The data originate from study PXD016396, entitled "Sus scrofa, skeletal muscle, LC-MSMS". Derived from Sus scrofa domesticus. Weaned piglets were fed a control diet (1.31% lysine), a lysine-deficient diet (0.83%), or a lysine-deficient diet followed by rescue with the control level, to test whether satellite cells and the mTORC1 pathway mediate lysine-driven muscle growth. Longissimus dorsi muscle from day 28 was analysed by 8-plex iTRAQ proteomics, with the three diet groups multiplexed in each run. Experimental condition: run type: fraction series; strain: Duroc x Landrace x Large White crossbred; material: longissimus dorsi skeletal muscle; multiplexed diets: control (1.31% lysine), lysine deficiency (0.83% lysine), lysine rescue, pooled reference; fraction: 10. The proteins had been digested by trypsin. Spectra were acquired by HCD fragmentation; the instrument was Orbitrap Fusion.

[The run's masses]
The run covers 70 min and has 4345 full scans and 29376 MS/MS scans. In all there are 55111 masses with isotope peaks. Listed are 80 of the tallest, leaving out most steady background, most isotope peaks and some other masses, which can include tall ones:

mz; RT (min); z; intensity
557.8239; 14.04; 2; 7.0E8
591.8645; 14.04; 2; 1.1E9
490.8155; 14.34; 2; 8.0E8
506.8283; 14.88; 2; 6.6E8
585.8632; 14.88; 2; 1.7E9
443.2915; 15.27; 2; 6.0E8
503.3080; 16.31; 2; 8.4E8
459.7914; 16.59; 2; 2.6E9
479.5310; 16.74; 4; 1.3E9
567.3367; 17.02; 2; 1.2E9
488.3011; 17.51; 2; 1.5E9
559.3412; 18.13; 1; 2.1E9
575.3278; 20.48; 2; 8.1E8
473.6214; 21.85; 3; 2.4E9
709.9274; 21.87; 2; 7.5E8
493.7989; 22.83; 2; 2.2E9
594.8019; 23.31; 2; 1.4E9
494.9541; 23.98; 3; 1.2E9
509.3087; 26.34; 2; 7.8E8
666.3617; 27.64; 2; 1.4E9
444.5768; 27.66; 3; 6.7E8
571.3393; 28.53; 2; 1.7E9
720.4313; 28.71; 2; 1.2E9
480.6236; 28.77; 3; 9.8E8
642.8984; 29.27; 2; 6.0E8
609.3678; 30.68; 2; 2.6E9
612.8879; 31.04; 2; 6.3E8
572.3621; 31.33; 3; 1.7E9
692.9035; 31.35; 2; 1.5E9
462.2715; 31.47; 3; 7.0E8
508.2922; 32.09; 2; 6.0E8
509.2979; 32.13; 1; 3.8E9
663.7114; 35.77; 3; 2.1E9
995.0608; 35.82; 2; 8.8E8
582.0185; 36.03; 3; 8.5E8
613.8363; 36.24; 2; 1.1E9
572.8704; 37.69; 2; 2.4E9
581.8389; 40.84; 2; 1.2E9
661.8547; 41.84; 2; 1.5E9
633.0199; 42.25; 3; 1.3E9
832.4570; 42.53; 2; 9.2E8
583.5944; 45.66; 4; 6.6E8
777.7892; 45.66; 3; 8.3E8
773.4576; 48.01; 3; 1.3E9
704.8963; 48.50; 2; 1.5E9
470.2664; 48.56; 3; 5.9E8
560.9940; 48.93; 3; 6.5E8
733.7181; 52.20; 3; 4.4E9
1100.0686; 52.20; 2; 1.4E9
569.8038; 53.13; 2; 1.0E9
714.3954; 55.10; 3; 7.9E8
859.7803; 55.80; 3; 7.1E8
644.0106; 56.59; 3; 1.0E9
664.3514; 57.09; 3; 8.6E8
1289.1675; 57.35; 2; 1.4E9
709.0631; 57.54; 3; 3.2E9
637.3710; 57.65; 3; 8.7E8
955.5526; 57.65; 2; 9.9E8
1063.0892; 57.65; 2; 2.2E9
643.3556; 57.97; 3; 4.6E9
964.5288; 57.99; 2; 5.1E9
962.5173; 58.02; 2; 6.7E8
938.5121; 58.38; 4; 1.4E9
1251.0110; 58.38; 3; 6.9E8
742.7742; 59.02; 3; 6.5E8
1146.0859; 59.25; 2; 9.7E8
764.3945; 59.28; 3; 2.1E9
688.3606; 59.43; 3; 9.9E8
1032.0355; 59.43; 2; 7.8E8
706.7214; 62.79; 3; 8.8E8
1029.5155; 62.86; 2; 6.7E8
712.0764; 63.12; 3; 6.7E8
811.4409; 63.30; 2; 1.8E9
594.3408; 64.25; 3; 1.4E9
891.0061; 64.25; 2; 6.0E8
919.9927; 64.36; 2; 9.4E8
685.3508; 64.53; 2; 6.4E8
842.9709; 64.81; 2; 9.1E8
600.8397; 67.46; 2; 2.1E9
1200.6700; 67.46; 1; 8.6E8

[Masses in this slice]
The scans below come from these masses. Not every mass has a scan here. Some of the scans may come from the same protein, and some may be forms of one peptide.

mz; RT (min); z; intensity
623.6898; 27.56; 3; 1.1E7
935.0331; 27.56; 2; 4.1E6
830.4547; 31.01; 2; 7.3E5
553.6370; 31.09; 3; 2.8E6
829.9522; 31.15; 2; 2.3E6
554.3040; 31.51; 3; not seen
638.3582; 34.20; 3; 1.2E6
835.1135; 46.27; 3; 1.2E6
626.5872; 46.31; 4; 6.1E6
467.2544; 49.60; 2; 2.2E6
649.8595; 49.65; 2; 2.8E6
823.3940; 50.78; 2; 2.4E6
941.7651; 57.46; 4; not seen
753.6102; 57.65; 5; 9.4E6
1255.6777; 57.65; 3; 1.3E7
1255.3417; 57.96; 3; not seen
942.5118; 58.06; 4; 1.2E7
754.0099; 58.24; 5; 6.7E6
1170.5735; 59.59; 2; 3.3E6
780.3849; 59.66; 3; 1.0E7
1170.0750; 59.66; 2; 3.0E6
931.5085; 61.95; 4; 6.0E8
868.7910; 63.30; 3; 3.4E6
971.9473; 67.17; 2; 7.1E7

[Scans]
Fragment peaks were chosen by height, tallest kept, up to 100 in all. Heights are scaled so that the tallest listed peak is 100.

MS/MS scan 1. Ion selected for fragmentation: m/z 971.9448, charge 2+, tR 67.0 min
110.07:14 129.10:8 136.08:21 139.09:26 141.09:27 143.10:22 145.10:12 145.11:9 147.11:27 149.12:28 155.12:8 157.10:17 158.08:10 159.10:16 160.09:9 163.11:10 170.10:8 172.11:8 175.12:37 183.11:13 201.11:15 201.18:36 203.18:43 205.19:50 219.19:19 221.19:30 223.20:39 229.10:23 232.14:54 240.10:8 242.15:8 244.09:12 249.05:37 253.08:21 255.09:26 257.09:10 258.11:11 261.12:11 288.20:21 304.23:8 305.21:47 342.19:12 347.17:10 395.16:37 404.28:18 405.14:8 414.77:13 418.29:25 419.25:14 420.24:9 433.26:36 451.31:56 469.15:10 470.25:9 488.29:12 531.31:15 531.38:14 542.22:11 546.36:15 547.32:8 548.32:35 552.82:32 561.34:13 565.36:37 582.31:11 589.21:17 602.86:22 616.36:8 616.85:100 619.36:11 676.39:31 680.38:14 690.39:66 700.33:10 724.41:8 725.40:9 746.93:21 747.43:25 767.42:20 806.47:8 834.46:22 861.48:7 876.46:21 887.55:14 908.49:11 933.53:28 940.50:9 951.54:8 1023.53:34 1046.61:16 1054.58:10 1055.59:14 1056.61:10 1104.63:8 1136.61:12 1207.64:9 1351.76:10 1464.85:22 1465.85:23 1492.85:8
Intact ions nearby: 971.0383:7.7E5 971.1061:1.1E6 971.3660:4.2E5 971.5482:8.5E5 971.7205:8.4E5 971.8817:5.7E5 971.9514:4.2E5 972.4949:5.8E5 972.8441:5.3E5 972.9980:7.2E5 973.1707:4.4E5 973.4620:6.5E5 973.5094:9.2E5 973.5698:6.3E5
First choice: (+42.01)-SSDQEM(+15.99)AIFGEAAPYLR (prob. 90%)
Assignments: 136.08 immonium Y, 175.12 y1, 288.20 y2, 548.32 y4, 589.21 b5, 619.36 y5, 690.39 y6, 876.46 y8, 1023.53 y9, 1136.61 y10, 1207.64 y11

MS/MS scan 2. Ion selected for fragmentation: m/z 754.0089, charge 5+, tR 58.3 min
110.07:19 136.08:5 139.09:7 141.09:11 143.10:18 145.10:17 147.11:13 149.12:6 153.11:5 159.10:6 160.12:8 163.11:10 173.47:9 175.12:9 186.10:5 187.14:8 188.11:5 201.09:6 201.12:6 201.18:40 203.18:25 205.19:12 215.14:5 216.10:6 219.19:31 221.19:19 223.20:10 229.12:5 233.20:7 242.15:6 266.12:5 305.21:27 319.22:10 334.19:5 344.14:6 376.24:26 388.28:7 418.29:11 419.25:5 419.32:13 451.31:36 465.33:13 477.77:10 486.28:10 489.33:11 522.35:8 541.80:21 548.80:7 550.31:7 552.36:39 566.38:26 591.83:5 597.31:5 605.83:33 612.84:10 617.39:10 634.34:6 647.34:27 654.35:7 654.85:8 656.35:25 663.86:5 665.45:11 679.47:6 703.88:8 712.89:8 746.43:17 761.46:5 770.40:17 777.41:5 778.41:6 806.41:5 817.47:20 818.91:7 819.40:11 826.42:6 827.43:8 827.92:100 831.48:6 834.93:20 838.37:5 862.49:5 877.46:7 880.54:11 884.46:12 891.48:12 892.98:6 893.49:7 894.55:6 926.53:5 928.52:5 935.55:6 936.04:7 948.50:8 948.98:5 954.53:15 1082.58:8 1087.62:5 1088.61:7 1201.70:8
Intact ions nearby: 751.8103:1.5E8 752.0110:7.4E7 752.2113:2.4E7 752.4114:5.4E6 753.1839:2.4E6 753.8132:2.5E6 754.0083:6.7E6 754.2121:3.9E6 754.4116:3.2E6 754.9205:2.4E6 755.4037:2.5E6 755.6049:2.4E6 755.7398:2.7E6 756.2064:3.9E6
First choice: (+304.21)-ALQEAHQQTLDDLQAEEDK(+304.21)VNTLNK(+304.21) isolated at M+2 (prob. 80%) or (+304.21)-ALQEAHQQTLDDLQAEEDK(+304.21)VNTLN(+0.98)K(+304.21) isolated at M+1 (prob. 15%)
Either deamidation, or the instrument picked a heavier isotope.
Assignments (top candidate): 110.07 immonium H, 344.14 internal-LDD, 376.24 b1, 451.31 y1, 477.77 b6++, 489.33 b2, 541.80 b7++, 597.31 b8-NH3++, 605.83 b8++, 617.39 b3, 647.34 b9-H2O++, 656.35 b9++, 703.88 b10-H2O++, 712.89 b10++, 746.43 b4, 761.46 y8-H2O++, 770.40 b11++, 806.41 internal-EEDK(+304.21), 817.47 b5, 818.91 b12-H2O++, 819.40 b12-NH3++, 827.92 b12++, 884.46 b13++, 926.53 a6, 948.50 b14++, 954.53 b6, 1082.58 b7

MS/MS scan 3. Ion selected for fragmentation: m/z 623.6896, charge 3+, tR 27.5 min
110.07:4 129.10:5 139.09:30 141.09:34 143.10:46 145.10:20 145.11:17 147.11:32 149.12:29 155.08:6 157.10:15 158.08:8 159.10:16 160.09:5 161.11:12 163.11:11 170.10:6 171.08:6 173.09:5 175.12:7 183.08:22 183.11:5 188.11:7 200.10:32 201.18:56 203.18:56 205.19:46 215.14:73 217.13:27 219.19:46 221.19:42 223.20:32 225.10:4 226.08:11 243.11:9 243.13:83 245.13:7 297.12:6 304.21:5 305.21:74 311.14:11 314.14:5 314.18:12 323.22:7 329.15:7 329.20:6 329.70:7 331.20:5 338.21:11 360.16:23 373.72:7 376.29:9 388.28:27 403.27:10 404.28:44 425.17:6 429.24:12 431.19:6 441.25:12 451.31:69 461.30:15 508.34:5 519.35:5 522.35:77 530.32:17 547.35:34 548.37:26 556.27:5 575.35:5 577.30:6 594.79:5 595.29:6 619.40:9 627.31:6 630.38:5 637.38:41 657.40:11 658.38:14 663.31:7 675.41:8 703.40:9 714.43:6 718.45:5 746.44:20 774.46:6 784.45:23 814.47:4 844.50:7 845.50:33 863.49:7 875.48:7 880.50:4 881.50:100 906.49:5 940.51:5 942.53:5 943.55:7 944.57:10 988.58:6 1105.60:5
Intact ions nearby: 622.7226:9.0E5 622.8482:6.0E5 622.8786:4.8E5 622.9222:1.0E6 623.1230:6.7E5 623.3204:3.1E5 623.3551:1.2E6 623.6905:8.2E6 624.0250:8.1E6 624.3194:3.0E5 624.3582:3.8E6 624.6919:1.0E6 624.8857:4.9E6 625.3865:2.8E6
First choice: IEAQNK(+304.21)PFDAK(+304.21) (prob. 99%)
Assignments: 215.14 a2, 243.13 b2, 311.14 internal-EAQ-H2O, 314.14 internal-AQN, 329.15 internal-EAQ, 360.16 internal-PFD, 431.19 internal-PFDA, 441.25 y5++, 451.31 y1, 522.35 y2, 556.27 b5, 637.38 y3, 657.40 y6++, 675.41 internal-QNK(+304.21), 714.43 y7++, 746.44 internal-AQNK(+304.21), 784.45 y4, 863.49 y5-H2O, 881.50 y5, 988.58 b6

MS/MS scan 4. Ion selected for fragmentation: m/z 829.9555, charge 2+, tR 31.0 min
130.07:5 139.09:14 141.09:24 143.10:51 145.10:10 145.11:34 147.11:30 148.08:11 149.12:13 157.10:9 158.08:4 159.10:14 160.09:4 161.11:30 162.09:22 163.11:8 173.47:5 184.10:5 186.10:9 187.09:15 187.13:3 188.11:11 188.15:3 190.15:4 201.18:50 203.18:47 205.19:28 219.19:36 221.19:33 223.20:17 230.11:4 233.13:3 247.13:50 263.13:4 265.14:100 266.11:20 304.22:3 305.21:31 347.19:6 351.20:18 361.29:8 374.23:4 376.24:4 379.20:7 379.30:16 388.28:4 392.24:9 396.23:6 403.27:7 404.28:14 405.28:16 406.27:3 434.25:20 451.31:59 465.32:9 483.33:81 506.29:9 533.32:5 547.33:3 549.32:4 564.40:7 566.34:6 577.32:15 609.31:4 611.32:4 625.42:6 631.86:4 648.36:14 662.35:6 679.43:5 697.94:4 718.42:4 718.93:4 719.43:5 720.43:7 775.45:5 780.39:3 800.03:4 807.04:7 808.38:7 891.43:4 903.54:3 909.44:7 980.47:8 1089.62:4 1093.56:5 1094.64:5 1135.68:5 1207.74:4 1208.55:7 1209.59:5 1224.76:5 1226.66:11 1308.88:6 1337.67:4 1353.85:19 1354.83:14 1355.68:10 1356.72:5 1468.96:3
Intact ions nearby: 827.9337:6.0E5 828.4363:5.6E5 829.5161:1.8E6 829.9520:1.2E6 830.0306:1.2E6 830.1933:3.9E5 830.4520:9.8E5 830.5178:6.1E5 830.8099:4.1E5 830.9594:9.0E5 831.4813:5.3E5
First choice: (+304.21)-SNAAC(+57.02)TALDK(+304.21) (prob. 90%)
Assignments: 305.21 tag ion, 392.24 b1, 451.31 y1, 506.29 b2, 549.32 a3, 566.34 y2, 577.32 b3, 648.36 b4, 679.43 y3, 780.39 a5, 808.38 b5, 891.43 b6-H2O, 909.44 b6, 980.47 b7, 1093.56 b8

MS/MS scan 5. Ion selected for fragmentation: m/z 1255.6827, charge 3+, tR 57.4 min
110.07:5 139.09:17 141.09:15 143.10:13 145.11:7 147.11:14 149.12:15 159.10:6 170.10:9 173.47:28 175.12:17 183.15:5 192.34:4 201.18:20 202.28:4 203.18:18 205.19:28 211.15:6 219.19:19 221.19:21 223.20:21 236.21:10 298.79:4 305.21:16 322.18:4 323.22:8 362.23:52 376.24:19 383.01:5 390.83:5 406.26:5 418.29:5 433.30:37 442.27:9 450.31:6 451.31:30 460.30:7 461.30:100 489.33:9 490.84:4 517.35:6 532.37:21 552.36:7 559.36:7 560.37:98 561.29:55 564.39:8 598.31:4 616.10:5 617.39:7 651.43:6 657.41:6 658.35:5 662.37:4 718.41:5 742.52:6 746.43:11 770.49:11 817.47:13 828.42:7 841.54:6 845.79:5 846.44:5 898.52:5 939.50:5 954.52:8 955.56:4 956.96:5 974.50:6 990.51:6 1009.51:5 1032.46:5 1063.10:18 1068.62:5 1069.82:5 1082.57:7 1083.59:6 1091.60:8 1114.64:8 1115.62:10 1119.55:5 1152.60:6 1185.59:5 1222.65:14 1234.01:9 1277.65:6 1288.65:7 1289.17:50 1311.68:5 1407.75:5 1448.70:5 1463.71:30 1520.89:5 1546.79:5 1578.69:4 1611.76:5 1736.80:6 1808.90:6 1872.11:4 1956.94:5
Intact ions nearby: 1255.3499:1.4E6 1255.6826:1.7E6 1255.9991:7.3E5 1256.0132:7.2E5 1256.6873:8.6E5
First choice: (+304.21)-ALQEAHQQTLDDLQAEEDK(+304.21)VNTLNK(+304.21) isolated at M+1 (prob. 75%)
Assignments: 110.07 immonium H, 305.21 tag ion, 376.24 b1, 433.30 y1-H2O, 451.31 y1, 489.33 b2, 617.39 b3, 746.43 b4, 817.47 b5, 954.52 b6, 1082.57 b7, 1311.68 b9, 1407.75 b10-NH3

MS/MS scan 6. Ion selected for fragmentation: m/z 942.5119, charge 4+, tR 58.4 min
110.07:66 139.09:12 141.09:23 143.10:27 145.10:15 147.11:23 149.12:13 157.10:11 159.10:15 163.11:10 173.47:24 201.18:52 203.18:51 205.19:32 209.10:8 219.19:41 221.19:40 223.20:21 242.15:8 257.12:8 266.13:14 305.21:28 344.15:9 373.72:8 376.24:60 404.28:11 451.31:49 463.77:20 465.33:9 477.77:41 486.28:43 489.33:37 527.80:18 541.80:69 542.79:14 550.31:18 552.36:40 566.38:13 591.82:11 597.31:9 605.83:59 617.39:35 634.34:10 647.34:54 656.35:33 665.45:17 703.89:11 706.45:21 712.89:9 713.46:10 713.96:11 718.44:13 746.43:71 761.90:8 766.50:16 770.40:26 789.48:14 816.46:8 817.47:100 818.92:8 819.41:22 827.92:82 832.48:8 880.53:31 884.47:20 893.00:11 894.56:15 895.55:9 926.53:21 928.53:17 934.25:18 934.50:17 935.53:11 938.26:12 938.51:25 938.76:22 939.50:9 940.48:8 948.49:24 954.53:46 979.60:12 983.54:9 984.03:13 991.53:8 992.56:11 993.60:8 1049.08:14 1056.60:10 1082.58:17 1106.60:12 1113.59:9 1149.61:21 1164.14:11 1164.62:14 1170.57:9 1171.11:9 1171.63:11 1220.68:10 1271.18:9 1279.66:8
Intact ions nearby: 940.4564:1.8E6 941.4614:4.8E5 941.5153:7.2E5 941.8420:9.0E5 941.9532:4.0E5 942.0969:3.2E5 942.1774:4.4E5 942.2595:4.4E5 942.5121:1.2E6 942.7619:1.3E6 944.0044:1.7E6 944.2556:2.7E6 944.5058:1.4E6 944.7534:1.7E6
First choice: (+304.21)-ALQEAHQQTLDDLQAEEDK(+304.21)VNTLN(+0.98)K(+304.21) isolated at M+2 (prob. 35%) or (+304.21)-ALQEAHQQTLDDLQAEEDK(+304.21)VNTLNK(+304.21) isolated at M+3 (prob. 35%) or (+304.21)-ALQEAHQQTLDDLQAEEDK(+304.21)VN(+0.98)TLNK(+304.21) isolated at M+2 (prob. 20%)
Either deamidation, or the instrument picked a heavier isotope.
Assignments (top candidate): 110.07 immonium H, 209.10 internal-AH, 242.15 internal-LQ, 257.12 internal-QQ, 266.13 internal-HQ, 344.15 internal-LDD, 376.24 b1, 451.31 y1, 477.77 b6++, 489.33 b2, 541.80 b7++, 597.31 b8-NH3++, 605.83 b8++, 617.39 b3, 647.34 b9-H2O++, 656.35 b9++, 703.89 b10-H2O++, 712.89 b10++, 713.46 y7++, 718.44 a4, 746.43 b4, 761.90 b11-NH3++, 770.40 b11++, 817.47 b5, 818.92 b12-H2O++, 819.41 b12-NH3++, 827.92 b12++, 884.47 b13++, 926.53 y11-H2O++, 935.53 y11++, 939.50 b14-H2O++, 948.49 b14++, 954.53 b6, 984.03 b15++, 993.60 y6, 1082.58 b7, 1113.59 y14++, 1170.57 b18++, 1171.11 y15++

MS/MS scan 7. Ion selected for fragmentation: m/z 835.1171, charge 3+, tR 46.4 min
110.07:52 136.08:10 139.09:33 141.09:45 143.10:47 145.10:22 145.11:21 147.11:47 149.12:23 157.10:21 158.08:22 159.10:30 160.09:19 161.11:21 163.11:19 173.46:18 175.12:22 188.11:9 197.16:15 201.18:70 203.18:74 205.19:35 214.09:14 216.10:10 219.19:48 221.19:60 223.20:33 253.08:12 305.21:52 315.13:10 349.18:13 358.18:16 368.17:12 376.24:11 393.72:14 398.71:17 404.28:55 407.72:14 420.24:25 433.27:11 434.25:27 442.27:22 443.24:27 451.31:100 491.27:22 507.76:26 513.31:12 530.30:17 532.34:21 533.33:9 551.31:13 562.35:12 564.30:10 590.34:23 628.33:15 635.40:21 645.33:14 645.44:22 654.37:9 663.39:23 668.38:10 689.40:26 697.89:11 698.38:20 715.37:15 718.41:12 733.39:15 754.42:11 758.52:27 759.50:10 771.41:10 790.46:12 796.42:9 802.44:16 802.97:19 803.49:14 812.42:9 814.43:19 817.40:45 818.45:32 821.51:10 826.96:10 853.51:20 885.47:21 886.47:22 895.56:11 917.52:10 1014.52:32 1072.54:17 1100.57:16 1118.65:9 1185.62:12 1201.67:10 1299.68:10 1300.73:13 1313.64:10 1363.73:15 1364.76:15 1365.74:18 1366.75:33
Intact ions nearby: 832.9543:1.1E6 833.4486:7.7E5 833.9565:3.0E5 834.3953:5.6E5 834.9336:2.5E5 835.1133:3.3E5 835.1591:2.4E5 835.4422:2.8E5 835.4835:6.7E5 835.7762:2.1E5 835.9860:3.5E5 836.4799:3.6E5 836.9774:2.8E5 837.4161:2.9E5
First choice: (+304.21)-HADSVAELGEK(+304.21)IDNLQR (prob. 90%)
Assignments: 110.07 immonium H, 175.12 y1, 349.18 b4-H2O++, 358.18 b4++, 398.71 b5-H2O++, 407.72 b5++, 442.27 b1, 443.24 b6++, 507.76 b7++, 513.31 b2, 530.30 y4, 564.30 b8++, 628.33 b3, 645.33 y5, 715.37 b4, 796.42 b5-H2O, 814.43 b5, 885.47 b6, 886.47 b6 13C, 1014.52 b7, 1313.64 b10

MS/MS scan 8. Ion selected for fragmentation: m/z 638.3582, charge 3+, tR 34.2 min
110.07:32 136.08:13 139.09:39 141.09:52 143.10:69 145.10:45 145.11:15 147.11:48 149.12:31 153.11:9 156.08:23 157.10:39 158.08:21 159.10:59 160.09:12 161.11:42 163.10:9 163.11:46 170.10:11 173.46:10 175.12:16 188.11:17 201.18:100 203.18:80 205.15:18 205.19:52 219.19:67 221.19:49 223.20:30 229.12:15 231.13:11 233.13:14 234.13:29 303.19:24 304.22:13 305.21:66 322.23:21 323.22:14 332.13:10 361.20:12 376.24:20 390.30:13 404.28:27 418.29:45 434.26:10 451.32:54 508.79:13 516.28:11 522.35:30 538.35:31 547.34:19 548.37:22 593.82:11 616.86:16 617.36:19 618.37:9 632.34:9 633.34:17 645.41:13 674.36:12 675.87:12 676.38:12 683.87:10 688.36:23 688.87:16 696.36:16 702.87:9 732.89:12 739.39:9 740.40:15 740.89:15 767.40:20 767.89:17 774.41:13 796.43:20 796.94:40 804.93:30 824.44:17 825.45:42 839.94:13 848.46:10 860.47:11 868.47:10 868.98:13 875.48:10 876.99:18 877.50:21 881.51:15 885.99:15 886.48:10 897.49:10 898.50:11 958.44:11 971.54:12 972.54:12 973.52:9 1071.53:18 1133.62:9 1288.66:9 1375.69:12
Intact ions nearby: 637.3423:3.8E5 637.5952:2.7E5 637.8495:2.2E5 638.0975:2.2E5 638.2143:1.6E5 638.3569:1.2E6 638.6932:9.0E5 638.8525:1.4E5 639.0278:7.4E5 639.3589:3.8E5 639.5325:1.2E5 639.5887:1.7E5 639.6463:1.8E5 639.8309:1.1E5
First choice: (+304.21)-IEAQNRPFDSK(+304.21) (prob. 90%)
Assignments: 390.30 a1, 418.29 b1, 451.32 y1, 508.79 b6++, 538.35 y2, 547.34 b2, 618.37 b3, 632.34 p-H2O+++, 683.87 y9++, 688.36 b9++, 739.39 y10-H2O++, 860.47 b5, 897.49 y5, 1375.69 b9

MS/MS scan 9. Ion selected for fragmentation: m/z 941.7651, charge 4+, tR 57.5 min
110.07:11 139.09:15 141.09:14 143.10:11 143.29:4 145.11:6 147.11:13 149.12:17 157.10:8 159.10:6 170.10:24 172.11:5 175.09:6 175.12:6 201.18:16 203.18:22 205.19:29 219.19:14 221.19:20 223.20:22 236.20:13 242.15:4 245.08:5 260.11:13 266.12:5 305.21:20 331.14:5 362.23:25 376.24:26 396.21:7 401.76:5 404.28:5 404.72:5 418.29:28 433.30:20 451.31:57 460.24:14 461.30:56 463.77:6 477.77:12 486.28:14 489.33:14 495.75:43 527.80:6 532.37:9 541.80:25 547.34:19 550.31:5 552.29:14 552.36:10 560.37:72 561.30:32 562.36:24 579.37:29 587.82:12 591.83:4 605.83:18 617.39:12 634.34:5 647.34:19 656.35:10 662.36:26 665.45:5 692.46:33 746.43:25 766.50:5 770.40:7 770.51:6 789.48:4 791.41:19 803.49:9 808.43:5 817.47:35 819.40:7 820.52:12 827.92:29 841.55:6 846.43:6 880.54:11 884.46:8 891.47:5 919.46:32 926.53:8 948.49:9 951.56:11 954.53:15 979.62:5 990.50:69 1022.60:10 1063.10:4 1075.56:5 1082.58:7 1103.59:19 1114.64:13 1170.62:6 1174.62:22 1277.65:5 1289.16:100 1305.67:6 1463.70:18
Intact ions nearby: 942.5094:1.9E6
First choice: (+304.21)-ALQEAHQQTLDDLQAEEDK(+304.21)VNTLNK(+304.21) (prob. 99%)
Assignments: 110.07 immonium H, 376.24 b1, 433.30 y1-H2O, 451.31 y1, 477.77 b6++, 489.33 b2, 541.80 b7++, 605.83 b8++, 617.39 b3, 647.34 b9-H2O++, 656.35 b9++, 746.43 b4, 770.40 b11++, 817.47 b5, 819.40 b12-NH3++, 827.92 b12++, 884.46 b13++, 926.53 a6, 948.49 b14++, 954.53 b6, 1082.58 b7, 1170.62 y15++

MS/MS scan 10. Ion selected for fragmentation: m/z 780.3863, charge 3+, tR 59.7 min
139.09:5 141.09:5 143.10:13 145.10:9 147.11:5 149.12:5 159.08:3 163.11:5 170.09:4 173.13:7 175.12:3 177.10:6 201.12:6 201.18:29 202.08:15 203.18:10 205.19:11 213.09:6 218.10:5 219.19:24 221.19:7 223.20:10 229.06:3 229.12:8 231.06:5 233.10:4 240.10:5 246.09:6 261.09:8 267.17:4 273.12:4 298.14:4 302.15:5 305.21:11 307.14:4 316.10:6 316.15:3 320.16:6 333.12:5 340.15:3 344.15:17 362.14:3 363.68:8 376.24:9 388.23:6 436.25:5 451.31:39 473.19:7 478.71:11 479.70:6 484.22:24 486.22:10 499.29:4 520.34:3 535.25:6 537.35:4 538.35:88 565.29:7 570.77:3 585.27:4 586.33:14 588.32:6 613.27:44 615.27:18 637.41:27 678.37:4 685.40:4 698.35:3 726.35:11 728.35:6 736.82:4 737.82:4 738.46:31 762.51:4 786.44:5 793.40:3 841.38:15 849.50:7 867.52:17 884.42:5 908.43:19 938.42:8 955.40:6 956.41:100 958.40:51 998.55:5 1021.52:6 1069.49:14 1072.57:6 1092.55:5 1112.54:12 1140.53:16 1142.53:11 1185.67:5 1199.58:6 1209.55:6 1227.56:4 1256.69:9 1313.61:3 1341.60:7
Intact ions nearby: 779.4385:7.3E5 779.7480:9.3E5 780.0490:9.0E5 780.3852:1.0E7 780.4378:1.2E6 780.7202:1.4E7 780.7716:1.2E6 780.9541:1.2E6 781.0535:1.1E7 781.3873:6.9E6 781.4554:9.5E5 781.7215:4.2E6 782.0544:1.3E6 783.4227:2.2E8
First choice: (+304.21)-MEIEDM(+15.99)ASNMETVSK(+304.21) (prob. 98%)
Assignments: 273.12 internal-ASN, 333.12 internal-SNM, 362.14 internal-MET, 436.25 b1, 451.31 y1, 520.34 y2-H2O, 538.35 y2, 565.29 b2, 637.41 y3, 678.37 b3, 738.46 y4, 849.50 y5-H2O, 867.52 y5, 998.55 y6, 1069.49 b6, 1140.53 b7, 1209.55 b8-H2O, 1227.56 b8, 1341.60 b9

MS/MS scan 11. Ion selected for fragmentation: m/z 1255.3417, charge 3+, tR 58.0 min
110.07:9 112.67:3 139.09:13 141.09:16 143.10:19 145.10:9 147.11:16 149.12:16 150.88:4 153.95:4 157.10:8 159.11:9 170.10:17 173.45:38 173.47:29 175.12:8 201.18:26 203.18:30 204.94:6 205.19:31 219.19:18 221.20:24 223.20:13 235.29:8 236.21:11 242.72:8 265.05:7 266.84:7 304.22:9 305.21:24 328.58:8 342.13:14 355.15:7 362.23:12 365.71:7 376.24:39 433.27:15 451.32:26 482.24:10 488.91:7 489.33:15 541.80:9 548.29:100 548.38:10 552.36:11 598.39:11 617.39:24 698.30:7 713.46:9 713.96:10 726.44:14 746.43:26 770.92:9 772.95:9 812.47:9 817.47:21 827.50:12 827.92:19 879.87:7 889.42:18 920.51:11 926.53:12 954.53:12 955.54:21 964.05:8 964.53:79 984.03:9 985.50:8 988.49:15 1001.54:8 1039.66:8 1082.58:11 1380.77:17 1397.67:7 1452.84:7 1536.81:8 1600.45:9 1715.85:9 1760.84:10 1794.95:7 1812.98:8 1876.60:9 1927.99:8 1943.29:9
Same neutral mass as scan 9, at another charge and at about the same time. Shared peaks include that scan's b3, b4, b5, b6, b7, b7++, b12++ and y1.
First choice: (+304.21)-ALQEAHQQTLDDLQAEEDK(+304.21)VNTLNK(+304.21) (prob. 90%)
Assignments: 110.07 immonium H, 376.24 b1, 451.32 y1, 489.33 b2, 541.80 b7++, 617.39 b3, 746.43 b4, 817.47 b5, 827.92 b12++, 926.53 y11-NH3++, 954.53 b6, 1082.58 b7

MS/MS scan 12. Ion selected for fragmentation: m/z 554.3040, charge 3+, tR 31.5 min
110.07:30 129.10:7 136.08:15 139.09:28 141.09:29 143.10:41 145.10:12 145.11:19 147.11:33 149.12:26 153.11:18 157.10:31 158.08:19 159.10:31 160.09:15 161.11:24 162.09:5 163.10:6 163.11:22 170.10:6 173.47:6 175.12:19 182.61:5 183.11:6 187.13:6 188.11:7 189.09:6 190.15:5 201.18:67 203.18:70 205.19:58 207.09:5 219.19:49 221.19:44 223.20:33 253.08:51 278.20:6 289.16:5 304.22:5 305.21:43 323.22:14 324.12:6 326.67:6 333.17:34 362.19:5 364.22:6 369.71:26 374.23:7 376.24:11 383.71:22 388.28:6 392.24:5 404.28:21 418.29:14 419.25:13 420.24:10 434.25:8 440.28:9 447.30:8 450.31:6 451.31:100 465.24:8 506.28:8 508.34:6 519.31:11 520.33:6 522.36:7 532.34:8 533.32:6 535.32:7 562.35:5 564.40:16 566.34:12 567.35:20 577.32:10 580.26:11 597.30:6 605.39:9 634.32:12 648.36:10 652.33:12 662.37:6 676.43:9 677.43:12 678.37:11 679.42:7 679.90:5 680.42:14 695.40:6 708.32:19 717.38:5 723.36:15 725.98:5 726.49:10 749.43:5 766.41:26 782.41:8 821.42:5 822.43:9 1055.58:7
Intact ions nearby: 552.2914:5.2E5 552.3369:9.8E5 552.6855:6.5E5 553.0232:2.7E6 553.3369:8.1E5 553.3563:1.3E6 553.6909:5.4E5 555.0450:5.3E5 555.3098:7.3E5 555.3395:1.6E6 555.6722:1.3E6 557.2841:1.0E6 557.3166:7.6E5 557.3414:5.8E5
First choice: (+304.21)-SNAAC(+57.02)TALDK(+304.21) isolated at M+2 (prob. 80%)
Assignments: 305.21 tag ion, 392.24 b1, 451.31 y1, 506.28 b2, 566.34 y2, 567.35 y2 13C, 577.32 b3, 634.32 y9++, 648.36 b4, 679.42 y3, 680.42 y3 13C

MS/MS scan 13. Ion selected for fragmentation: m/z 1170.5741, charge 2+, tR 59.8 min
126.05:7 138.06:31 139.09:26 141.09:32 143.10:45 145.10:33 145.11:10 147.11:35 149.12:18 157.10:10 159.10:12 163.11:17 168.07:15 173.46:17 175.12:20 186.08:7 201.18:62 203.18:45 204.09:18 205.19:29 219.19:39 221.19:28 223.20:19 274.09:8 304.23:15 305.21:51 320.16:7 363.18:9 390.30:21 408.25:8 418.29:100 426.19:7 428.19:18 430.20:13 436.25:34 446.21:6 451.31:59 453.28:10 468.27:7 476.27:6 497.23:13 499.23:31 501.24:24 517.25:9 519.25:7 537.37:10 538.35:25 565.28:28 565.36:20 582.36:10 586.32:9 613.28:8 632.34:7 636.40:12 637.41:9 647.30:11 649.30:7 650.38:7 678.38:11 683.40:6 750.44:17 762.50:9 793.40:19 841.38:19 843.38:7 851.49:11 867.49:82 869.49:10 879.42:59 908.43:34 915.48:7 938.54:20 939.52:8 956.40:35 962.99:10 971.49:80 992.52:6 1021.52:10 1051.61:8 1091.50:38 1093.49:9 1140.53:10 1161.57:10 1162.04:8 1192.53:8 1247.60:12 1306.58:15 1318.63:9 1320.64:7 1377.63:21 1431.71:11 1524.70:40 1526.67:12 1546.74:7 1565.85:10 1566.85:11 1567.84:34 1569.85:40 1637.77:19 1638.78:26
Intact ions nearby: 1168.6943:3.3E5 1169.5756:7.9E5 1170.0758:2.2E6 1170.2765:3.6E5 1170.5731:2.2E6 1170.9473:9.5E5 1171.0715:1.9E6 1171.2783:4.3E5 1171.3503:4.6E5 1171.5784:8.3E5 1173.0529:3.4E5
First choice: (+304.21)-MEIEDM(+15.99)ASNMETVSK(+304.21) isolated at M+1 (prob. 75%) or (+304.21)-MEIEDMASNM(+15.99)ETVSK(+304.21) isolated at M+1 (prob. 20%)
Localization is not certain.
Assignments (top candidate): 408.25 a1, 436.25 b1, 451.31 y1, 538.35 y2, 637.41 y3, 650.38 a3, 678.38 b3, 867.49 y5, 879.42 y13-NH3++, 1140.53 b7, 1161.57 p-NH3++

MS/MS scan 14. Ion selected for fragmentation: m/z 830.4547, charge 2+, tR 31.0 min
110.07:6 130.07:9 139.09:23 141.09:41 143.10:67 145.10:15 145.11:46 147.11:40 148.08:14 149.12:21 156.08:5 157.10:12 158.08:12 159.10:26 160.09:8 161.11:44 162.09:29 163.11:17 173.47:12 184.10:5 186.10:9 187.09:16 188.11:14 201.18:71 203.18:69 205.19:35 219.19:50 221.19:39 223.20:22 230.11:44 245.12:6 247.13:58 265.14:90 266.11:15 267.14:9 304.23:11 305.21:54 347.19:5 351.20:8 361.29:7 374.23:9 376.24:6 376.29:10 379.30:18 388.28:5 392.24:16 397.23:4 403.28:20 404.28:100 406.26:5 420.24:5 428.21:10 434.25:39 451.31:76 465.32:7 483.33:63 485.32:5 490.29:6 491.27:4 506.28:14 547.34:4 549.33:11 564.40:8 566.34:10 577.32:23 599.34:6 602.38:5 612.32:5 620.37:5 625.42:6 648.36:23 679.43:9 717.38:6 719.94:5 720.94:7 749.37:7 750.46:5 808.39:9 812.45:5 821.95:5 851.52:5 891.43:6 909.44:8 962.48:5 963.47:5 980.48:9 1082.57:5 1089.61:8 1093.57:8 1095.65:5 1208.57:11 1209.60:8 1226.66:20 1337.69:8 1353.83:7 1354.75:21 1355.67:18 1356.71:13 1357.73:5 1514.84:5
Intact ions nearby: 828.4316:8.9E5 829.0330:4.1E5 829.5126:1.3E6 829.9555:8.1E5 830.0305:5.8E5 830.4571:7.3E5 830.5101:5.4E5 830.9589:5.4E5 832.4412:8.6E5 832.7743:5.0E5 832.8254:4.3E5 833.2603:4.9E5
First choice: (+304.21)-SNAAC(+57.02)TALDK(+304.21) isolated at M+1 (prob. 90%)
Assignments: 305.21 tag ion, 392.24 b1, 451.31 y1, 506.28 b2, 549.33 a3, 566.34 y2, 577.32 b3, 648.36 b4, 679.43 y3, 750.46 y4, 808.39 b5, 851.52 y5, 891.43 b6-H2O, 909.44 b6, 962.48 b7-H2O, 963.47 b7-NH3, 980.48 b7, 1082.57 y7, 1093.57 b8, 1208.57 b9

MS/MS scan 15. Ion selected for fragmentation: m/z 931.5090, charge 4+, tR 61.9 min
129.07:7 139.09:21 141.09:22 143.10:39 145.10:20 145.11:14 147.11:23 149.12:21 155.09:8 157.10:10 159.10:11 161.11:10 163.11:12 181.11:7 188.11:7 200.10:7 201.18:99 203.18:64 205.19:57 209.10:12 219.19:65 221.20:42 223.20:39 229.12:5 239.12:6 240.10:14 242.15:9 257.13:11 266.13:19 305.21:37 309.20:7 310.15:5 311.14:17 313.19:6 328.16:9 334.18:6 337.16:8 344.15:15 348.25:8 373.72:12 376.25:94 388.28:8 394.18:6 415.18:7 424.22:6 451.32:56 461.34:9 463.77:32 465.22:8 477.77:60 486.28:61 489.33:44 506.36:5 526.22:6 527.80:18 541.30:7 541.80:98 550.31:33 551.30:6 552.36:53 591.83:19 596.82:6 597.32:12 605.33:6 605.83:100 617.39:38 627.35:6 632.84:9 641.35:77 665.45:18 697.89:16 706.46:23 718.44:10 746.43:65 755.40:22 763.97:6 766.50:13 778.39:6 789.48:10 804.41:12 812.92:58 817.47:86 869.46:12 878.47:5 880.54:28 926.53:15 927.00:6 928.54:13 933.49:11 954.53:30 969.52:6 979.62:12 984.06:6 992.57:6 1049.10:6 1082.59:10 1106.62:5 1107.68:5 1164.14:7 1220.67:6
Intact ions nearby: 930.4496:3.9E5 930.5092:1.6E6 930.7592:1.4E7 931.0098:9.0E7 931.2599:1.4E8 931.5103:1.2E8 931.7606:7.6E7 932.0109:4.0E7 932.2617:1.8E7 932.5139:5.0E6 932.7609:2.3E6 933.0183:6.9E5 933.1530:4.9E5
First choice: (+304.21)-ALQEAHQQTLDDLQAEEDK(+304.21)VNSLSK(+304.21) (prob. 90%)
Assignments: 313.19 internal-LQA, 337.16 internal-AHQ, 344.15 internal-LDD, 348.25 a1, 376.25 b1, 394.18 internal-HQQ, 451.32 y1, 461.34 a2, 465.22 internal-AHQQ, 477.77 b6++, 489.33 b2, 541.80 b7++, 596.82 b8-H2O++, 597.32 b8-NH3++, 605.83 b8++, 617.39 b3, 718.44 a4, 746.43 b4, 789.48 a5, 817.47 b5, 926.53 a6, 927.00 p-H2O++++, 954.53 b6, 969.52 y20+++, 1082.59 b7

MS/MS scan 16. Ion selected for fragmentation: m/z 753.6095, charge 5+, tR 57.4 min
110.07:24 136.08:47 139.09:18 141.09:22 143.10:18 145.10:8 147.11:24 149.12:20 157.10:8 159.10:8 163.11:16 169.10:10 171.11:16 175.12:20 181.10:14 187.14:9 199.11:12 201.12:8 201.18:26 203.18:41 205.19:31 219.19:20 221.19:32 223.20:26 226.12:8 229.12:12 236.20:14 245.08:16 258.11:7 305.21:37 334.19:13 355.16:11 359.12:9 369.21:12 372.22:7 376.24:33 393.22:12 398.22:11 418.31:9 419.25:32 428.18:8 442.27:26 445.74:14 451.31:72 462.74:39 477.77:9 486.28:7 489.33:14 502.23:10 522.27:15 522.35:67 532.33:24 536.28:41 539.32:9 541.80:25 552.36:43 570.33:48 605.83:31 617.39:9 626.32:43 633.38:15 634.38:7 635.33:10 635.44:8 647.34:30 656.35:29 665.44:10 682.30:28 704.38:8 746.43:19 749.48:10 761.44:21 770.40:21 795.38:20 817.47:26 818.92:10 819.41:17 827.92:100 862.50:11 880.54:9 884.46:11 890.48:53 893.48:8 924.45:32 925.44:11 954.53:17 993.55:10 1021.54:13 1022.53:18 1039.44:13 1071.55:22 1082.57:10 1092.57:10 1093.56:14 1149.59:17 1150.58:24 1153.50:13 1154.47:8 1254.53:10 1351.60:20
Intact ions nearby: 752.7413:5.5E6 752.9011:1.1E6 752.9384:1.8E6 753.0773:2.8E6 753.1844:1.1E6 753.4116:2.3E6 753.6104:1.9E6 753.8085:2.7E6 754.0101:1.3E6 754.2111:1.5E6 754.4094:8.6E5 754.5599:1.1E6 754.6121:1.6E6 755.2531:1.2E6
Same neutral mass as scan 11, at another charge. Recurring here: scan 11's b3, b4, b5, b6, b7, b7++, b12++ and y1.
First choice: (+304.21)-ALQEAHQQTLDDLQAEEDK(+304.21)VNTLNK(+304.21) (prob. 99%)
Assignments: 110.07 immonium H, 376.24 b1, 451.31 y1, 477.77 b6++, 489.33 b2, 541.80 b7++, 605.83 b8++, 617.39 b3, 647.34 b9-H2O++, 656.35 b9++, 704.38 b10-NH3++, 746.43 b4, 761.44 internal-DK(+304.21)VN, 770.40 b11++, 817.47 b5, 818.92 b12-H2O++, 819.41 b12-NH3++, 827.92 b12++, 884.46 b13++, 954.53 b6, 1082.57 b7, 1092.57 y23+++

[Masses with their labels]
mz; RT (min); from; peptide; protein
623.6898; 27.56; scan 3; IEAQNK(+304.21)PFDAK(+304.21); MYH1 (or a close relative)
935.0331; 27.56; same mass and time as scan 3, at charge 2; IEAQNK(+304.21)PFDAK(+304.21); MYH1 (or a close relative)
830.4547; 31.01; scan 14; (+304.21)-SNAAC(+57.02)TALDK(+304.21) isolated at M+1; a variant or close relative of MYH1
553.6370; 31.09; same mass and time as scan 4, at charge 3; (+304.21)-SNAAC(+57.02)TALDK(+304.21); a variant or close relative of MYH1
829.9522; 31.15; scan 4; (+304.21)-SNAAC(+57.02)TALDK(+304.21); a variant or close relative of MYH1
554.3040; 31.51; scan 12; (+304.21)-SNAAC(+57.02)TALDK(+304.21) isolated at M+2 (uncertain); a variant or close relative of MYH1, if the peptide is right
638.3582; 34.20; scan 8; (+304.21)-IEAQNRPFDSK(+304.21); a variant or close relative of MYH1
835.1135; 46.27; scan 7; (+304.21)-HADSVAELGEK(+304.21)IDNLQR; a variant or close relative of MYH1
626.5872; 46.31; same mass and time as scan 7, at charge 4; (+304.21)-HADSVAELGEK(+304.21)IDNLQR; a variant or close relative of MYH1
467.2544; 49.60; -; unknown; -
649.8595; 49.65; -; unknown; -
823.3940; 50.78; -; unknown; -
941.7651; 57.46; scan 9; (+304.21)-ALQEAHQQTLDDLQAEEDK(+304.21)VNTLNK(+304.21); a variant or close relative of MYH1
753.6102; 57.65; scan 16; (+304.21)-ALQEAHQQTLDDLQAEEDK(+304.21)VNTLNK(+304.21); a variant or close relative of MYH1
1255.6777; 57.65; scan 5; (+304.21)-ALQEAHQQTLDDLQAEEDK(+304.21)VNTLNK(+304.21) isolated at M+1 (uncertain); a variant or close relative of MYH1, if the peptide is right
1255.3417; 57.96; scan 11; (+304.21)-ALQEAHQQTLDDLQAEEDK(+304.21)VNTLNK(+304.21); a variant or close relative of MYH1
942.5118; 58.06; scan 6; (+304.21)-ALQEAHQQTLDDLQAEEDK(+304.21)VNTLN(+0.98)K(+304.21) isolated at M+2 (uncertain); a variant or close relative of MYH1
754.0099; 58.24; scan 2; (+304.21)-ALQEAHQQTLDDLQAEEDK(+304.21)VNTLNK(+304.21) isolated at M+2 (uncertain); a variant or close relative of MYH1
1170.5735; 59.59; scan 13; (+304.21)-MEIEDM(+15.99)ASNMETVSK(+304.21) isolated at M+1 (site uncertain); a variant or close relative of MYH1
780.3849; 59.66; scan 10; (+304.21)-MEIEDM(+15.99)ASNMETVSK(+304.21); a variant or close relative of MYH1
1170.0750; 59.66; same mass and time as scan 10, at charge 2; (+304.21)-MEIEDM(+15.99)ASNMETVSK(+304.21); a variant or close relative of MYH1
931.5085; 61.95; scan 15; (+304.21)-ALQEAHQQTLDDLQAEEDK(+304.21)VNSLSK(+304.21); a variant or close relative of MYH1
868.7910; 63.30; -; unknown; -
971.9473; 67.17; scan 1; (+42.01)-SSDQEM(+15.99)AIFGEAAPYLR; MYH1 (or a close relative)

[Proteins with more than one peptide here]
- Scans 1, 2, 3, 4, 6, 7, 8, 9, 10, 11, 13, 14, 15 and 16: 8 peptides of Myosin-1 (MYH1, Q9TV61) or of its close relatives. Scans 5 and 12 may belong here too.